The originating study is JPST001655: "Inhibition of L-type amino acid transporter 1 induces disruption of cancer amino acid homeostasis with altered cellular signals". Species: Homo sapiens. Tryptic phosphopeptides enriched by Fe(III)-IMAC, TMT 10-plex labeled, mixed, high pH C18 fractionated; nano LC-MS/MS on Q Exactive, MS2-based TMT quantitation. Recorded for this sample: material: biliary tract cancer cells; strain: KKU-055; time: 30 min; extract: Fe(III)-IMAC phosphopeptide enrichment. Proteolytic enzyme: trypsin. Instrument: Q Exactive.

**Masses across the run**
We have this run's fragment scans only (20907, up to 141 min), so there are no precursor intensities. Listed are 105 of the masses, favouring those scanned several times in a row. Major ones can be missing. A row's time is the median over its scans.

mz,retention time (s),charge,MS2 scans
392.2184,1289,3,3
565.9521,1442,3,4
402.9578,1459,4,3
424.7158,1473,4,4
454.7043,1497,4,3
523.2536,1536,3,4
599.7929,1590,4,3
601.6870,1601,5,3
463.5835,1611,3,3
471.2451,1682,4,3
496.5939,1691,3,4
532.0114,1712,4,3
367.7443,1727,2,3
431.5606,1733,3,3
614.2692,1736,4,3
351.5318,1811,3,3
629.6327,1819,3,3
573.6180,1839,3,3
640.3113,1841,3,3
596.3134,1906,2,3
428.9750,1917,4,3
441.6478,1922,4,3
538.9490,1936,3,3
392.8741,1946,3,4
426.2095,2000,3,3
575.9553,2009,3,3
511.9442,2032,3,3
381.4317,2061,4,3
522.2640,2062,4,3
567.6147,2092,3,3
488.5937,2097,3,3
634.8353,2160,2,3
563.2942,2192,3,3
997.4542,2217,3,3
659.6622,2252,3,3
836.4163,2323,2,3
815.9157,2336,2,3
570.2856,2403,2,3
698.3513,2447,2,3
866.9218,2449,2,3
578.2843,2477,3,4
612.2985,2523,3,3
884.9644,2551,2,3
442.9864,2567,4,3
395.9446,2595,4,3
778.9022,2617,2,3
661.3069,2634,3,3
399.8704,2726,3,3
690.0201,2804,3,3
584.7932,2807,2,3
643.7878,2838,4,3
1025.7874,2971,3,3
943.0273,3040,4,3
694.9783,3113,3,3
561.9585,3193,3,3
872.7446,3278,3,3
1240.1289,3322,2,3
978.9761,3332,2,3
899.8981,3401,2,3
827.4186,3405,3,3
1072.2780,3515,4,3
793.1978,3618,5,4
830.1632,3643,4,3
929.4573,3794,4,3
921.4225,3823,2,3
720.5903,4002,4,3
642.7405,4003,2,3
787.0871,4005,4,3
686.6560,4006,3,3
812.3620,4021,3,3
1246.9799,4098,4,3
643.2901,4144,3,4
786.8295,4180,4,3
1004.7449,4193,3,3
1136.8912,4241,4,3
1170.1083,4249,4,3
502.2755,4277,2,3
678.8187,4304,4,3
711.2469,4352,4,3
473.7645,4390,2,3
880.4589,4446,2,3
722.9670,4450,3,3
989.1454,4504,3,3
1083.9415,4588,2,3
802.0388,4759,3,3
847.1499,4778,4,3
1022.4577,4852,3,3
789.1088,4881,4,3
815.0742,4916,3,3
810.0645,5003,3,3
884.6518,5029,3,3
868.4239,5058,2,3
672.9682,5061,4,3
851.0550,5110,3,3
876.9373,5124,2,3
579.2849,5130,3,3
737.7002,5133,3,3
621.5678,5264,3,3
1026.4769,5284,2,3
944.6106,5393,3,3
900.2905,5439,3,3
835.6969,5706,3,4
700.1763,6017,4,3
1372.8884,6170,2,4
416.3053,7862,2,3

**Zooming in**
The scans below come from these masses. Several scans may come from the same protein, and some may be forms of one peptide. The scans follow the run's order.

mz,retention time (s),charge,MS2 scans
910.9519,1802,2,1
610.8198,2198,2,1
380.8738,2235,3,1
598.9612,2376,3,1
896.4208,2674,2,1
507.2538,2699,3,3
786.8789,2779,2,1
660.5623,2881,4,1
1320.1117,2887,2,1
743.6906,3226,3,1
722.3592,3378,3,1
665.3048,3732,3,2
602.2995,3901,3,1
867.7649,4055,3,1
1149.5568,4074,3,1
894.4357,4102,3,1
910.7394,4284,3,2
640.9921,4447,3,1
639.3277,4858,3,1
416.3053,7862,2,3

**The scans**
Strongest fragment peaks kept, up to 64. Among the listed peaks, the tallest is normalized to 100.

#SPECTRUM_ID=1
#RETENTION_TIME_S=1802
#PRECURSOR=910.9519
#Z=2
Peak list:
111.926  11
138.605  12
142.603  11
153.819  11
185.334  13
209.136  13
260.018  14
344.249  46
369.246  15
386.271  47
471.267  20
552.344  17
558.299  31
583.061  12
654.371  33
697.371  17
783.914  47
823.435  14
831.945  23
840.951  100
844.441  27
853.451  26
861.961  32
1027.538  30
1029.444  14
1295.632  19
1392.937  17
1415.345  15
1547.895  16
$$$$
Match: [+229.1629]-RPSPTSGDS[+79.9663]RPAAGR (very low); or [+229.1629]-RPS[+79.9663]PTSGDSRPAAGR (very low)
Source protein: RNA exonuclease 1 homolog (REXO1, Q8N1G1), if the peptide is right
Peak labels for the leading candidate: b1 (386.271); y5 (471.267); b3-H2O (552.344); prec-H3PO4++ (861.961); b8 (1027.538)

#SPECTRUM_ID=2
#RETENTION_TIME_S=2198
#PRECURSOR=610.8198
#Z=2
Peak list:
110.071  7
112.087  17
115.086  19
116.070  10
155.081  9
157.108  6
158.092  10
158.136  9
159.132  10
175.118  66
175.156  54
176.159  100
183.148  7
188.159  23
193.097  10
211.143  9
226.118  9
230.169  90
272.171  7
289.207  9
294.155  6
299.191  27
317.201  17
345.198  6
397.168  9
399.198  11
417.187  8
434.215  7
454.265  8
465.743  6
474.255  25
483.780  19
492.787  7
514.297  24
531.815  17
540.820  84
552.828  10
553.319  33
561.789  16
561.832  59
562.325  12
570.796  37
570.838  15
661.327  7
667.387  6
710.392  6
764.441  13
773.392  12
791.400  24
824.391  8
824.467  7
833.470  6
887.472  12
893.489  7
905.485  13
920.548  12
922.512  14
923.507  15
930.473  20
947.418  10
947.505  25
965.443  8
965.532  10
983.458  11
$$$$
Match: [+229.1629]-S[+79.9663]PGRPLER (low)
Source protein: Citron Rho-interacting kinase (CIT, O14578), if the peptide is right
Peak labels: immonium R-NH3 (112.087); y1-H2O (157.108); y1-NH3 (158.092); y1 (175.118); intact tag (230.169); b1 (397.168); y4 (514.297); prec-H3PO4++ (561.832); y6-NH3 (710.392); y7 (824.467)

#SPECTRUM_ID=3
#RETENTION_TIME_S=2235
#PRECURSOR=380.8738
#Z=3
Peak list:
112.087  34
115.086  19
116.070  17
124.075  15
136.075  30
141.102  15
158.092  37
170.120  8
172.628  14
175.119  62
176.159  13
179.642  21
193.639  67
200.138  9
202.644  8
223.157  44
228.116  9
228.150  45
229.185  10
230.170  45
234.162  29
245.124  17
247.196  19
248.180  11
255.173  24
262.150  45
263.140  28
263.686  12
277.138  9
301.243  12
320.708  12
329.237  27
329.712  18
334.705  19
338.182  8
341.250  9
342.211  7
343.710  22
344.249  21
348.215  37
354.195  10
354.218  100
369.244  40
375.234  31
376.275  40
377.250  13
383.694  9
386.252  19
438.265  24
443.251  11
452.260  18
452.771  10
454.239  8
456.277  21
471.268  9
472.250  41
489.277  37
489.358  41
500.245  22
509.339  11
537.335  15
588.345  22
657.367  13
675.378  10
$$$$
Match: [+229.1629]-RS[+79.9663]VNLSR (very high)
Source protein: [F-actin]-monooxygenase MICAL2 (MICAL2, O94851)
Peak labels: immonium R-NH3 (112.087); y1-NH3 (158.092); y1 (175.119); b1++ (193.639); b2-H3PO4++ (228.150); intact tag (230.170); y2-NH3 (245.124); y2 (262.150); b2++ (277.138); b4-H3PO4++ (334.705); prec-H3PO4+++ (348.215); y3 (375.234); b4++ (383.694); y4-H2O (471.268); y4-NH3 (472.250); y4 (489.277); y5 (588.345); y6-H3PO4 (657.367)

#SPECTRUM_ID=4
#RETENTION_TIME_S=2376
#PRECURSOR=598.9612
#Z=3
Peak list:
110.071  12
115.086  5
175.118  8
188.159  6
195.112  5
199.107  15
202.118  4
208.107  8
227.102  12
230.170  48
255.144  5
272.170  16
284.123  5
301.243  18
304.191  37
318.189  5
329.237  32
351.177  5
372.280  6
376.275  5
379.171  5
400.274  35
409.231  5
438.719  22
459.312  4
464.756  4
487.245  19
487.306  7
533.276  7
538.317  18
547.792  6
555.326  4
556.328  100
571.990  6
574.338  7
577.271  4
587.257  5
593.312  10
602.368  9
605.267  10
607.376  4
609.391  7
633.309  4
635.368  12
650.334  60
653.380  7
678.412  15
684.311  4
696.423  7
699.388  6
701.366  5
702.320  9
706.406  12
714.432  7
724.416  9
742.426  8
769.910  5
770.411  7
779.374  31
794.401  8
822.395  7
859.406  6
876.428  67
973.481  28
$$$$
Match: [+229.1629]-VASS[+79.9663]PAPPEGPSHPR (very high)
Source protein: Citron Rho-interacting kinase (CIT, O14578)
Peak labels: immonium H (110.071); y1 (175.118); int PP (195.112); int PE-CO (199.107); int PE (227.102); intact tag (230.170); y2-NH3 (255.144); y2 (272.170); int PEG (284.123); a1 (301.243); b1 (329.237); a2 (372.280); int GPSH (379.171); b2 (400.274); y3 (409.231); y8++ (438.719); a3 (459.312); y9++ (487.245); b3 (487.306); b4-H3PO4 (556.328); y5 (593.312); int PEGPSH (605.267); y6-NH3 (633.309); y6 (650.334); b5-H3PO4 (653.380); b6-H3PO4 (724.416); y7 (779.374); a6 (794.401); b6 (822.395); y8-NH3 (859.406); y8 (876.428); y9 (973.481)

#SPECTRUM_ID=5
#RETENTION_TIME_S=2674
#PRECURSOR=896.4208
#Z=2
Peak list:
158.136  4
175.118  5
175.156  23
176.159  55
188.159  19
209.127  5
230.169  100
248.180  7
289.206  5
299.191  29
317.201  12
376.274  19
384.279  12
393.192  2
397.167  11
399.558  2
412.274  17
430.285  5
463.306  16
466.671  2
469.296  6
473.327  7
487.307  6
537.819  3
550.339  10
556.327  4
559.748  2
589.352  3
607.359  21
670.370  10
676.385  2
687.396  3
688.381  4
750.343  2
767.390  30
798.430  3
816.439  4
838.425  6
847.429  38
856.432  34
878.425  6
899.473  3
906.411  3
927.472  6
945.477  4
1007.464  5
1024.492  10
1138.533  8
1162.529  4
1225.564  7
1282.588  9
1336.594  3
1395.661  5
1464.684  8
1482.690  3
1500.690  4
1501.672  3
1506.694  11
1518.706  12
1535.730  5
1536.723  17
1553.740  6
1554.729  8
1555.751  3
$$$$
Match: [+229.1629]-S[+79.9663]LGSNQEC[+57.0215]GSSK[+229.1629] (very high)
Source protein: [F-actin]-monooxygenase MICAL2 (MICAL2, O94851)
Peak labels: intact tag (230.169); y1 (376.274); b1 (397.167); b2-H3PO4 (412.274); y2 (463.306); b3-H3PO4 (469.296); y3 (550.339); b4-H3PO4 (556.327); y4-H2O (589.352); y4 (607.359); b5-H3PO4 (670.370); b5-H2O (750.343); y5 (767.390); b6-H3PO4 (798.430); prec-H3PO4++ (847.429); y6-H2O (878.425); b7-H3PO4 (927.472); y7-NH3 (1007.464); y7 (1024.492); y8 (1138.533); y9 (1225.564); y10 (1282.588); y11 (1395.661)

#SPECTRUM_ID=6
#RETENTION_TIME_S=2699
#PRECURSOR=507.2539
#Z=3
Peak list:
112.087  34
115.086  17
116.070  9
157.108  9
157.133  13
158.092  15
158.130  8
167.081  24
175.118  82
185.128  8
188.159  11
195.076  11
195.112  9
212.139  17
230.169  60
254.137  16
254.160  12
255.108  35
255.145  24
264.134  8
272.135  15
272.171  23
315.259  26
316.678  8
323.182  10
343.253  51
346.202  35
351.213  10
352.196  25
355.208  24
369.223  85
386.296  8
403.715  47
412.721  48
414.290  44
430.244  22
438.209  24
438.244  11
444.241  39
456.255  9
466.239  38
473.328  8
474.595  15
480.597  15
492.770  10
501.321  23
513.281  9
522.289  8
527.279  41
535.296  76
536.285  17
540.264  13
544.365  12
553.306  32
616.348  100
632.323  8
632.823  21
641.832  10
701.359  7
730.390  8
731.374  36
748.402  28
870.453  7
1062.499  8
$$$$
Match: [+229.1629]-LASDDRPS[+79.9663]PPR (very high)
Source protein: RNA-binding protein 10 (RBM10, P98175)
Peak labels: immonium R-NH3 (112.087); y1-H2O (157.108); y1-NH3 (158.092); y1 (175.118); int PP (195.112); intact tag (230.169); y2-H2O (254.160); y2-NH3 (255.145); int DR (272.135); y2 (272.171); a1 (315.259); b1 (343.253); y6-H3PO4++ (346.202); y3-H2O (351.213); y3-NH3 (352.196); y3 (369.223); a2 (386.296); y7-H3PO4++ (403.715); b2 (414.290); y4-H3PO4 (438.244); b6++ (444.241); a3 (473.328); prec-H3PO4+++ (474.595); b7++ (492.770); b3 (501.321); b8-H3PO4++ (527.279); y5-H3PO4 (535.296); y10-H3PO4++ (540.264); b4 (616.348); b5 (731.374); b6-NH3 (870.453)

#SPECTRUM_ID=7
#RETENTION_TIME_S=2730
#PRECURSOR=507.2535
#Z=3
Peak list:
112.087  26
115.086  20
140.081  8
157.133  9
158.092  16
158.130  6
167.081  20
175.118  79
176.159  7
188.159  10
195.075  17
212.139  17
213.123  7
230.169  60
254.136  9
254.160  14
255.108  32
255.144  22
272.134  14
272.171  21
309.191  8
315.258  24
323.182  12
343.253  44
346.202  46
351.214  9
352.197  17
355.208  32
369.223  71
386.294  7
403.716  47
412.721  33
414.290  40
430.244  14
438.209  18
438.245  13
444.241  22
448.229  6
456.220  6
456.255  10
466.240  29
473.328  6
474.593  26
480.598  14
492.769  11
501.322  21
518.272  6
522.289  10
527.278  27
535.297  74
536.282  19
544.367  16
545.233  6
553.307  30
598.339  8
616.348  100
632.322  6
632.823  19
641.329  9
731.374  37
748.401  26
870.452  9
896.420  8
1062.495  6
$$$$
The same precursor as scan 6. The peaks in common include scan 6's b3, b4, b5, b6++, b7++, y1, y2 and y3.
Match: [+229.1629]-LASDDRPS[+79.9663]PPR (very high)
Source protein: RNA-binding protein 10 (RBM10, P98175)
Peak labels: immonium R-NH3 (112.087); y1-NH3 (158.092); y1 (175.118); intact tag (230.169); y2-H2O (254.160); y2-NH3 (255.144); int DR (272.134); y2 (272.171); a1 (315.258); b1 (343.253); y6-H3PO4++ (346.202); y3-H2O (351.214); y3-NH3 (352.197); y3 (369.223); a2 (386.294); y7-H3PO4++ (403.716); b2 (414.290); y4-H3PO4 (438.245); b6++ (444.241); a3 (473.328); prec-H3PO4+++ (474.593); b7++ (492.769); b3 (501.322); b8-H3PO4++ (527.278); y5-H3PO4 (535.297); b4-H2O (598.339); b4 (616.348); b5 (731.374); b6-NH3 (870.452)

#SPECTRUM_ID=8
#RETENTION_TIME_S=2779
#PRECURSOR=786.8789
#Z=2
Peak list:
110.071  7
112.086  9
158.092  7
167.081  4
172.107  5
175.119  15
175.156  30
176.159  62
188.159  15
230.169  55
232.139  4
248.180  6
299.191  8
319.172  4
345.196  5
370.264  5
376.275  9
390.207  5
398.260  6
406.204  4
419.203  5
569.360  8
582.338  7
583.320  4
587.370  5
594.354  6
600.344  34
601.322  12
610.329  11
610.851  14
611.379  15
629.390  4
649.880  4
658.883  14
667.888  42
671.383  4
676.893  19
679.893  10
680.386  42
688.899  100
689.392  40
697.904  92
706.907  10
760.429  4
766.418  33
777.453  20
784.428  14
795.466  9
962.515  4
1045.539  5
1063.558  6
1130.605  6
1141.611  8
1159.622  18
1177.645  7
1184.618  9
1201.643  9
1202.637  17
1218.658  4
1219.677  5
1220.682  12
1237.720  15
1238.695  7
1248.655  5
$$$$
Match: [+229.1629]-S[+79.9663]VGRPS[+79.9663]PLASGR (high)
Source protein: USP6 N-terminal-like protein (USP6NL, Q92738)
Peak labels: immonium R-NH3 (112.086); y1-NH3 (158.092); y1 (175.119); intact tag (230.169); y2 (232.139); y3 (319.172); y4 (390.207); b2-H3PO4 (398.260); y6-H2O (582.338); y6-NH3 (583.320); y6 (600.344); b4-H3PO4 (611.379); y8-H3PO4 (766.418)

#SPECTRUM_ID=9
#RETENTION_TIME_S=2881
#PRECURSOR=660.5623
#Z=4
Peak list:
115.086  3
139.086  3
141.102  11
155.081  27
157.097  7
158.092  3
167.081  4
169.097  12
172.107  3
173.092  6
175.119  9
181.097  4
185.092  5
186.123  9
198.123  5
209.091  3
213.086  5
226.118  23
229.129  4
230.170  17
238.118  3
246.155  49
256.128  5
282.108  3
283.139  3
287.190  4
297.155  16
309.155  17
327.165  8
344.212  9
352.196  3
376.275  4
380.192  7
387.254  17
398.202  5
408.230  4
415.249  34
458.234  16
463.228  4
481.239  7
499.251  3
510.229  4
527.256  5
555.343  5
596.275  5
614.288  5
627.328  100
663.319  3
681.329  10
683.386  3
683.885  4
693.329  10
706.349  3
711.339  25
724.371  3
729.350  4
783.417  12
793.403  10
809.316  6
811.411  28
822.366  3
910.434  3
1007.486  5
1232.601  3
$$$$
Match: [+229.1629]-GGAPDPSPGATATPGAPAQPSS[+79.9663]PDAR (very high)
Source protein: Zinc finger and BTB domain-containing protein 7A (ZBTB7A, O95365)
Peak labels: int AP-CO (141.102); int PG (155.081); int PS-CO (157.097); y1-NH3 (158.092); int PS-H2O (167.081); int AP (169.097); int AT (173.092); y1 (175.119); y3++ (181.097); int PS (185.092); int QP-CO (198.123); int PD (213.086); int QP (226.118); y2-NH3 (229.129); intact tag (230.170); int TPG-H2O (238.118); y2 (246.155); int TPG (256.128); b1 (287.190); int PAQ (297.155); int PGAT (327.165); b2 (344.212); a3 (387.254); int PGATA (398.202); b3 (415.249); y4 (458.234); int PAQPS (481.239); int PGATAT (499.251); y5-H3PO4 (527.256); y6-H3PO4 (614.288); b5 (627.328); y7-H3PO4 (711.339); a7 (783.417); b7-H2O (793.403); y7 (809.316); b7 (811.411); y9-H3PO4 (910.434); y10-H3PO4 (1007.486); y13-H3PO4 (1232.601)

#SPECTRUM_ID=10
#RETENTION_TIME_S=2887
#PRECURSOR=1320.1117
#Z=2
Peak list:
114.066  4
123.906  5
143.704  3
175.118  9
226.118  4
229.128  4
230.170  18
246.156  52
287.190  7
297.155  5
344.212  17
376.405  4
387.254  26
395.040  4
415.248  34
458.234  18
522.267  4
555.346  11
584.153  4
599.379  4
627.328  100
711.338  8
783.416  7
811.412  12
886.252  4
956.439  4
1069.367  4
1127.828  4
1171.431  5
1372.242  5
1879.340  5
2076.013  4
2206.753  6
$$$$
Same neutral mass as scan 9, at another charge and at about the same time. The peaks in common include that scan's b1, b2, b3, b5, b7, y1, y2 and y4.
Match: [+229.1629]-GGAPDPSPGATATPGAPAQPSS[+79.9663]PDAR (moderate); or [+229.1629]-GGAPDPSPGATATPGAPAQPS[+79.9663]SPDAR (very low)
Source protein: Zinc finger and BTB domain-containing protein 7A (ZBTB7A, O95365)
Peak labels for the leading candidate: y1 (175.118); int QP (226.118); y2-NH3 (229.128); intact tag (230.170); y2 (246.156); b1 (287.190); int PAQ (297.155); b2 (344.212); a3 (387.254); b3 (415.248); y4 (458.234); int PGAPAQ (522.267); b5 (627.328); y7-H3PO4 (711.338); a7 (783.416); b7 (811.412)

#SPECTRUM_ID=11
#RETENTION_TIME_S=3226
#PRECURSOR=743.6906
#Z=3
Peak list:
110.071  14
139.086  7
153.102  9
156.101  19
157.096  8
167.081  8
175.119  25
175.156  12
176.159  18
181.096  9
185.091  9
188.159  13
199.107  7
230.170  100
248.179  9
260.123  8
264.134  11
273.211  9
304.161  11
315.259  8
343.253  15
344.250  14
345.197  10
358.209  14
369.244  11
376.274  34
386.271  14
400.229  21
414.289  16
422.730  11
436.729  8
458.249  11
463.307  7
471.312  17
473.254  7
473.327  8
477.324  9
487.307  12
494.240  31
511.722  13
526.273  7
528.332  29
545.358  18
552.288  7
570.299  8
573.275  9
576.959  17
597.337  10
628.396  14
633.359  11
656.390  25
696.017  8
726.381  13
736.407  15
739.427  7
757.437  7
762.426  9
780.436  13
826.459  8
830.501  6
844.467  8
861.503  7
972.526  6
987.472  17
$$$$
Match: [+229.1629]-LAGGQTSQPTT[+79.9663]PLTS[+79.9663]PQR (moderate); or [+229.1629]-LAGGQTSQPT[+79.9663]TPLTS[+79.9663]PQR (very low); or [+229.1629]-LAGGQTSQPTT[+79.9663]PLT[+79.9663]SPQR (very low)
Source protein: Ubiquitin conjugation factor E4 B (UBE4B, O95155)
Peak labels for the leading candidate: y1 (175.119); intact tag (230.170); a1 (315.259); b1 (343.253); y3 (400.229); b2 (414.289); b3 (471.312); b4 (528.332); y5-H3PO4 (570.299); a5 (628.396); b5 (656.390); b6-H2O (739.427); b6 (757.437); y7-H3PO4 (780.436); b7-H2O (826.459); b7 (844.467); b8 (972.526)

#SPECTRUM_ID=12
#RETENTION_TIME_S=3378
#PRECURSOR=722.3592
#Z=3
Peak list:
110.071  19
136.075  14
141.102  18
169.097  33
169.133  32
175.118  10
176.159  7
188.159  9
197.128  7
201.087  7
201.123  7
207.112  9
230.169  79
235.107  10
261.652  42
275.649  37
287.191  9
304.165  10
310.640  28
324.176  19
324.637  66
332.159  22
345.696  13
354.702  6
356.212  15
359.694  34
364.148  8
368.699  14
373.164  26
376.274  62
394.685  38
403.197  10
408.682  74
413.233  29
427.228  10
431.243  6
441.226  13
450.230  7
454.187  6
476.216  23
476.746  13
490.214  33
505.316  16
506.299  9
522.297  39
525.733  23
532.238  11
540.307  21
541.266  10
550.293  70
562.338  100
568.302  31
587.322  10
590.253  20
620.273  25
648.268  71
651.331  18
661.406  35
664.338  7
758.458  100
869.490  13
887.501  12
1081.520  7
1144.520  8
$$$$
Match: [+229.1629]-GS[+79.9663]GHPAYAEVEPVGEK[+229.1629] (very high)
Source protein: Plexin domain-containing protein 2 (PLXDC2, Q6UX71)
Peak labels: immonium H (110.071); immonium Y (136.075); int PA-CO (141.102); int PA (169.097); int PV-CO (169.133); int PV (197.128); int AE (201.087); int AY-CO (207.112); intact tag (230.169); int AY (235.107); b4-H3PO4++ (275.649); b1 (287.191); b5-H3PO4++ (324.176); b4++ (324.637); int PAY (332.159); b2-H3PO4 (356.212); b6-H3PO4++ (359.694); int YAE (364.148); b5++ (373.164); y1 (376.274); int PAYA (403.197); b6++ (408.682); b3-H3PO4 (413.233); b7-H3PO4++ (441.226); b2 (454.187); b8-H3PO4++ (476.746); b7++ (490.214); y2 (505.316); b8++ (525.733); int PAYAE (532.238); b9-H3PO4++ (541.266); b4-H3PO4 (550.293); y3 (562.338); b9++ (590.253); a4 (620.273); b4 (648.268); y4 (661.406); y5 (758.458); y6-H2O (869.490); y6 (887.501); b9-H3PO4 (1081.520)

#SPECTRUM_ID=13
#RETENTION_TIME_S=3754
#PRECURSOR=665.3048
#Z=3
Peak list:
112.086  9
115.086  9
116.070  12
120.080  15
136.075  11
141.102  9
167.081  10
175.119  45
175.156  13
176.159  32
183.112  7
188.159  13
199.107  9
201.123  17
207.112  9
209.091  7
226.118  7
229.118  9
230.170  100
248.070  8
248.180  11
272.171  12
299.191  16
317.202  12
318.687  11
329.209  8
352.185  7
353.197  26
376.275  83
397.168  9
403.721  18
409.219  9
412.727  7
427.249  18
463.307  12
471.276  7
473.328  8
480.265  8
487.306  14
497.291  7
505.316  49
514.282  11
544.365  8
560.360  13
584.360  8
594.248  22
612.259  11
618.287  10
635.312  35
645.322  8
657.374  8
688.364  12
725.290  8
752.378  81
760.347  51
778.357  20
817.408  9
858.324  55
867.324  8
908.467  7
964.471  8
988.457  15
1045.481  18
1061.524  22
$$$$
Match: [+229.1629]-S[+79.9663]QSMDIDGVSC[+57.0215]EK[+229.1629] (very high)
Source protein: Ubiquitin conjugation factor E4 B (UBE4B, O95155)
Peak labels: intact tag (230.170); y1 (376.275); b1 (397.168); b2-H3PO4 (427.249); y2-H2O (487.306); y2 (505.316); b3-H3PO4 (514.282); b3-H2O (594.248); b3 (612.259); b4-H3PO4 (645.322); b4-H2O (725.290); y4 (752.378); b5-H3PO4 (760.347); b5 (858.324); y6 (908.467); b7-H3PO4 (988.457); b8-H3PO4 (1045.481)

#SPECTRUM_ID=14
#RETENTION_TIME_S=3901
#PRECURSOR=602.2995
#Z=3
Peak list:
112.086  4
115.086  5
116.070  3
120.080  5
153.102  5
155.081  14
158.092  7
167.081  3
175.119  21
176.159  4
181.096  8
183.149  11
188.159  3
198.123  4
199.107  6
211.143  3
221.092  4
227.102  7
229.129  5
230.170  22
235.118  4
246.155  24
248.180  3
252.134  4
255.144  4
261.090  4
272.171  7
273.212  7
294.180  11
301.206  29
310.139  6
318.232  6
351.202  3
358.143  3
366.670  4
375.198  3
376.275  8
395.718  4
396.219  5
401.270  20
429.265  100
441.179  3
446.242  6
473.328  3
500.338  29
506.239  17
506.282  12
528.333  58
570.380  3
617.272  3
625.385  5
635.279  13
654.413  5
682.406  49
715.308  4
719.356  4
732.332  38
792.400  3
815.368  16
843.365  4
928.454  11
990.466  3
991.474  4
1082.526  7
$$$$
Match: [+229.1629]-AQVPGPLT[+79.9663]PEMEAR (very high)
Source protein: tRNA endonuclease ANKZF1 (ANKZF1, Q9H8Y5)
Peak labels: immonium R-NH3 (112.086); int PG (155.081); y1-NH3 (158.092); y1 (175.119); int PL-CO (183.149); int PE-CO (199.107); int PL (211.143); int PE (227.102); y2-NH3 (229.129); intact tag (230.170); y2 (246.155); int PGP (252.134); int EM (261.090); a1 (273.212); b1 (301.206); int VPGP (351.202); int PEM (358.143); y6++ (366.670); y3 (375.198); a2 (401.270); b2 (429.265); a3 (500.338); y4 (506.239); b3 (528.333); y5-H2O (617.272); b4 (625.385); y5 (635.279); a5 (654.413); b5 (682.406); y6-NH3 (715.308); y6 (732.332); y7-H3PO4 (815.368); y8-H3PO4 (928.454); y10-H3PO4 (1082.526)

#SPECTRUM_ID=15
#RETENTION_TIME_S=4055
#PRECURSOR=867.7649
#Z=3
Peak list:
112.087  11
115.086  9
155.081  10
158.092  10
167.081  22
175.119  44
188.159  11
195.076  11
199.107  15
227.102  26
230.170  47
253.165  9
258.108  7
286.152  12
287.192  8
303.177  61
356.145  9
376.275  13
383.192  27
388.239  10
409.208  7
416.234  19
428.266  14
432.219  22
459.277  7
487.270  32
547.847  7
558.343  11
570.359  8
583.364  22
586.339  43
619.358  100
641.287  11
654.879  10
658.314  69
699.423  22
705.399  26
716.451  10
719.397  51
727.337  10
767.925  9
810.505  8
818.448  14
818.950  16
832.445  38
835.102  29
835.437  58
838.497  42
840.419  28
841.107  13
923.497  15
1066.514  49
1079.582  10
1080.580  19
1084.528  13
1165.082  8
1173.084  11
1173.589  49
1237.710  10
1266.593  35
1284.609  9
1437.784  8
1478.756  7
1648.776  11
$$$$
Match: [+229.1629]-GEAVLRPGLDAEPELS[+79.9663]PEEQR (very high)
Source protein: Protein cholesin (CHLSN, Q9BRJ6)
Peak labels: immonium R-NH3 (112.087); int PG (155.081); y1-NH3 (158.092); y1 (175.119); int EP-CO (199.107); int EP (227.102); intact tag (230.170); int EQ (258.108); y2-NH3 (286.152); b1 (287.192); y2 (303.177); int EPE (356.145); int PGLD (383.192); a2 (388.239); b2 (416.234); b6++ (428.266); y3 (432.219); a3 (459.277); b3 (487.270); a4 (558.343); b4 (586.339); b10++ (619.358); y5-NH3 (641.287); b11++ (654.879); y5 (658.314); b5 (699.423); b12++ (719.397); y6-H3PO4 (727.337); b13++ (767.925); b14++ (832.445); prec-H3PO4+++ (835.102); prec-H3PO4+++ isotope (835.437); b6-NH3 (838.497); y7-H3PO4 (840.419); b16-H3PO4++ (923.497); y9-H3PO4 (1066.514); y19-H2O++ (1084.528); b10 (1237.710); y11-H3PO4 (1266.593); b12 (1437.784); y15-H3PO4 (1648.776)

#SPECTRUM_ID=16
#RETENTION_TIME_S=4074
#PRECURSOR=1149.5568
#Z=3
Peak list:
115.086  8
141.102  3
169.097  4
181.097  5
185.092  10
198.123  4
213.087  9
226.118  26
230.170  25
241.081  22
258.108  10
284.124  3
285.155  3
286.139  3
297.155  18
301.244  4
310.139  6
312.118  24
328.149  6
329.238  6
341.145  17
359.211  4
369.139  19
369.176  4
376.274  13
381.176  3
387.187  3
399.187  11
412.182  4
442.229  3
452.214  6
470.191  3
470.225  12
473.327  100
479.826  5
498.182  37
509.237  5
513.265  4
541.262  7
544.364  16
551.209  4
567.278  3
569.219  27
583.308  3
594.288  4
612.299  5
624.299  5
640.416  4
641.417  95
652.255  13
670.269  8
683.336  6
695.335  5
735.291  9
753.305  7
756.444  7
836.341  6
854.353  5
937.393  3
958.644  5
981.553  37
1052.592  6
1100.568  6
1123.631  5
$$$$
Match: [+42.0106]-S[+79.9663]EAGEATTTTTTTLPQAPTEAAAAAPQDPAPK[+229.1629] (high)
Source protein: Y-box-binding protein 3 (YBX3, P16989)
Peak labels: int AP-CO (141.102); int AP (169.097); int DP-CO (185.092); int PQ-CO (198.123); int DP (213.087); int PQ (226.118); intact tag (230.170); b2-H3PO4 (241.081); int EAG (258.108); int DPA (284.124); int AAAA (285.155); int PQA (297.155); int PTE-H2O (310.139); b3-H3PO4 (312.118); int PTE (328.149); int PQD (341.145); b4-H3PO4 (369.139); y1 (376.274); int DPAP (381.176); int APTE (399.187); int APQD (412.182); int PTEAA (470.225); y2 (473.327); b5-H3PO4 (498.182); int PQDPA (509.237); int PTEAAA (541.262); y3 (544.364); b6-H3PO4 (569.219); int PQAPTE (624.299); y4 (641.417); b7-H3PO4 (670.269); y5 (756.444); y7 (981.553); y8 (1052.592); y9 (1123.631)

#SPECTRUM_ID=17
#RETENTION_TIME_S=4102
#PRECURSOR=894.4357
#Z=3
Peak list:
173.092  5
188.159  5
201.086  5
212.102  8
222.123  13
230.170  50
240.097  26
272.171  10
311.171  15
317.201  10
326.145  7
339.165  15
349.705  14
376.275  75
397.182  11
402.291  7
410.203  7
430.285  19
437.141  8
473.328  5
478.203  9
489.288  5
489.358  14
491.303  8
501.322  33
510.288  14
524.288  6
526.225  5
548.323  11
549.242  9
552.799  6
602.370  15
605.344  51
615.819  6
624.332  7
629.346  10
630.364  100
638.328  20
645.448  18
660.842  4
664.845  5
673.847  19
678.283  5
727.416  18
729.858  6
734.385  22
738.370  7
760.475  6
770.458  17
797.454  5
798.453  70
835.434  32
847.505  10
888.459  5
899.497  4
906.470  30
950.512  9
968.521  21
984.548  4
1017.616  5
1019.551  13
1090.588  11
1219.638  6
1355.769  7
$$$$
Match: [+229.1629]-SLAEPATS[+79.9663]PGGNAEALATEGGDK[+229.1629] (high)
Source protein: Zinc finger and BTB domain-containing protein 17 (ZBTB17, Q13105)
Peak labels: int AT (173.092); int AE (201.086); int PGG (212.102); intact tag (230.170); b1 (317.201); int PGGN (326.145); y1 (376.275); int PGGNA (397.182); a2 (402.291); b2 (430.285); int PATS[+79.9663] (437.141); a3 (473.328); y2 (491.303); b3 (501.322); int PGGNAE (526.225); y3 (548.323); a4 (602.370); y4 (605.344); b4 (630.364); b5 (727.416); y5 (734.385); a6 (770.458); b6 (798.453); y6 (835.434); y7-H2O (888.459); b7 (899.497); y7 (906.470); b8-H3PO4 (968.521); y8 (1019.551); y9 (1090.588); y10 (1219.638)

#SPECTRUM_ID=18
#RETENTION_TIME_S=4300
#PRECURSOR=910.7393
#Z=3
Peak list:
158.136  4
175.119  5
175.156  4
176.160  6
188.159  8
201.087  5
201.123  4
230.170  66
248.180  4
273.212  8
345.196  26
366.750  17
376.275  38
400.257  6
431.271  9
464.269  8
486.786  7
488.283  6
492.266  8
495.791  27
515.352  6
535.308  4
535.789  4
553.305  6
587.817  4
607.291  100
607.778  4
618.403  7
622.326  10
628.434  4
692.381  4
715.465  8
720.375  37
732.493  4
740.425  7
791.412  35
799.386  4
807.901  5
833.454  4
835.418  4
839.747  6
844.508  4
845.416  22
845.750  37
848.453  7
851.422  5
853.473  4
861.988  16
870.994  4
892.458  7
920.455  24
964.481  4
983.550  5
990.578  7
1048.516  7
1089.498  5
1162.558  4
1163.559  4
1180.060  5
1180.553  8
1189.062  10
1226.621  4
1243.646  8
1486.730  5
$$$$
Match: [+229.1629]-DFDIAEQNES[+79.9663]S[+79.9663]DEESLRK[+229.1629] (very high)
Source protein: DnaJ homolog subfamily C member 1 (DNAJC1, Q96KC8)
Peak labels: int AE (201.087); int SL (201.123); intact tag (230.170); b1 (345.196); y4++ (366.750); y1 (376.275); y5++ (431.271); a2 (464.269); y6-H2O++ (486.786); b2 (492.266); y6++ (495.791); y2-NH3 (515.352); y7++ (553.305); y8-H3PO4++ (587.817); b3 (607.291); y3-NH3 (628.434); a4 (692.381); y4-NH3 (715.465); b4 (720.375); y4 (732.493); b5 (791.412); y5-NH3 (844.508); a6 (892.458); b6 (920.455); y6 (990.578); b7 (1048.516); b8 (1162.558); b8 isotope (1163.559)

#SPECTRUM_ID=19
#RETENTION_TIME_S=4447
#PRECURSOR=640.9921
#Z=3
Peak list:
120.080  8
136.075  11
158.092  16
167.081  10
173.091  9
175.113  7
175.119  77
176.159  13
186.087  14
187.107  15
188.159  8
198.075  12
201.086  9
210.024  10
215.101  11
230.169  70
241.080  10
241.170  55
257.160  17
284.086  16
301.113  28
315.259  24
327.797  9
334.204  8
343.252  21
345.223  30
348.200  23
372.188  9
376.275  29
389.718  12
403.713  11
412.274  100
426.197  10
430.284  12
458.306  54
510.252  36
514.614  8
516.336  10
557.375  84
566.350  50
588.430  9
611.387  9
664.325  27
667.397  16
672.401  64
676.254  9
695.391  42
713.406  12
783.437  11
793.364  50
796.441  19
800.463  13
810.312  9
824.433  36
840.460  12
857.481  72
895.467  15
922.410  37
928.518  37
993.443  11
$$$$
Match: [+229.1629]-IS[+79.9663]PGEEAAGQDVLAVR (very high)
Source protein: [F-actin]-monooxygenase MICAL2 (MICAL2, O94851)
Peak labels: y1-NH3 (158.092); int EA-CO (173.091); y1 (175.119); int GQ (186.087); int DV-CO (187.107); int EA (201.086); int DV (215.101); intact tag (230.169); y2-NH3 (257.160); int GQD (301.113); a1 (315.259); b1 (343.252); y3 (345.223); b2-H3PO4 (412.274); y4 (458.306); b2 (510.252); y5 (557.375); b4-H3PO4 (566.350); b4 (664.325); y6 (672.401); b5-H3PO4 (695.391); y7-NH3 (783.437); b5 (793.364); y7 (800.463); b6-H3PO4 (824.433); y8-NH3 (840.460); y8 (857.481); b7-H3PO4 (895.467); b6 (922.410); y9 (928.518); b7 (993.443)

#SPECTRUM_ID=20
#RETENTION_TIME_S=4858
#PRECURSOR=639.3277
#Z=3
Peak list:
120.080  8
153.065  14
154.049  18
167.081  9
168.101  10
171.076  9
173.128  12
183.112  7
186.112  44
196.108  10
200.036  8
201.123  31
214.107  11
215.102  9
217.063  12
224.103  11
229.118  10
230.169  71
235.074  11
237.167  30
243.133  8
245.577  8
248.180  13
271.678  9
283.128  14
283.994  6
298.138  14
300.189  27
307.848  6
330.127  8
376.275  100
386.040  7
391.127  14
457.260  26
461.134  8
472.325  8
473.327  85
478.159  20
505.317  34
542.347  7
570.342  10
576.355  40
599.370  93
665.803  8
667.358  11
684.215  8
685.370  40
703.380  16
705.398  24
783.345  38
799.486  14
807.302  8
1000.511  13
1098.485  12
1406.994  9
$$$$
Match: [+229.1629]-GST[+79.9663]LDLSDLEAEK[+229.1629] (low); or [+229.1629]-GS[+79.9663]TLDLSDLEAEK[+229.1629] (low)
Source protein: Stearoyl-CoA desaturase (SCD, O00767)
Peak labels for the leading candidate: intact tag (230.169); int EAE (330.127); y1 (376.275); b3-H3PO4 (457.260); y2 (505.317); b4-H3PO4 (570.342); y3 (576.355); b5-H3PO4 (685.370); y4 (705.398); b5 (783.345); b8-H3PO4 (1000.511); b8 (1098.485)

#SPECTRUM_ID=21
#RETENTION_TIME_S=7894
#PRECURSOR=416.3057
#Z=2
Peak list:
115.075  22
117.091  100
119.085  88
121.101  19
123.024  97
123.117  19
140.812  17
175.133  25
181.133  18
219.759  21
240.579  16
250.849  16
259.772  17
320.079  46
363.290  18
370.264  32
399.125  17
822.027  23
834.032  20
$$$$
Match: not identified

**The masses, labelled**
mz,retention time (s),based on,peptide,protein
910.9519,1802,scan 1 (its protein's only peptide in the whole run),[+229.1629]-RPSPTSGDS[+79.9663]RPAAGR (only a guess),"REXO1, if the peptide is right (rests on one peptide)"
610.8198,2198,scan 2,[+229.1629]-S[+79.9663]PGRPLER (only a guess),"CIT, if the peptide is right"
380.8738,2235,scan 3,[+229.1629]-RS[+79.9663]VNLSR,MICAL2
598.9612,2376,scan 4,[+229.1629]-VASS[+79.9663]PAPPEGPSHPR,CIT
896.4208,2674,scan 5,[+229.1629]-S[+79.9663]LGSNQEC[+57.0215]GSSK[+229.1629],MICAL2
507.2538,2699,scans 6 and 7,[+229.1629]-LASDDRPS[+79.9663]PPR,RBM10
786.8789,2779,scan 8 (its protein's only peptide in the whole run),[+229.1629]-S[+79.9663]VGRPS[+79.9663]PLASGR,USP6NL (rests on one peptide)
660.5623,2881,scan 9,[+229.1629]-GGAPDPSPGATATPGAPAQPSS[+79.9663]PDAR,ZBTB7A
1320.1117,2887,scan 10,[+229.1629]-GGAPDPSPGATATPGAPAQPSS[+79.9663]PDAR (site uncertain),ZBTB7A
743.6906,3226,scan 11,[+229.1629]-LAGGQTSQPTT[+79.9663]PLTS[+79.9663]PQR (site uncertain),UBE4B
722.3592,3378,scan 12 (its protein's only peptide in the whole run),[+229.1629]-GS[+79.9663]GHPAYAEVEPVGEK[+229.1629],PLXDC2 (rests on one peptide)
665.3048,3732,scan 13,[+229.1629]-S[+79.9663]QSMDIDGVSC[+57.0215]EK[+229.1629],UBE4B
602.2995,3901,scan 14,[+229.1629]-AQVPGPLT[+79.9663]PEMEAR,ANKZF1
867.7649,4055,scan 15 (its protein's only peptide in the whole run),[+229.1629]-GEAVLRPGLDAEPELS[+79.9663]PEEQR,CHLSN (rests on one peptide)
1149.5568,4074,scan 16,[+42.0106]-S[+79.9663]EAGEATTTTTTTLPQAPTEAAAAAPQDPAPK[+229.1629],YBX3
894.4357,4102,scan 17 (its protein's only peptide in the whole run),[+229.1629]-SLAEPATS[+79.9663]PGGNAEALATEGGDK[+229.1629],ZBTB17 (rests on one peptide)
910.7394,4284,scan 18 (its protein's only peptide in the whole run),[+229.1629]-DFDIAEQNES[+79.9663]S[+79.9663]DEESLRK[+229.1629],DNAJC1 (rests on one peptide)
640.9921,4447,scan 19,[+229.1629]-IS[+79.9663]PGEEAAGQDVLAVR,MICAL2
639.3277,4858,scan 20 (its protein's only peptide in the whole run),[+229.1629]-GST[+79.9663]LDLSDLEAEK[+229.1629] (site uncertain),SCD (rests on one peptide)
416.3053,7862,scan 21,unlabelled,-

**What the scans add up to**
- Scans 3, 5 and 19: 3 peptides of [F-actin]-monooxygenase MICAL2 (MICAL2, O94851). These scans cover residues 506-512, 696-707 and 1148-1163 of its 1957 residues.
- Scans 11 and 13: 2 peptides of Ubiquitin conjugation factor E4 B (UBE4B, O95155). These scans cover residues 17-34 and 103-115 of its 1302 residues.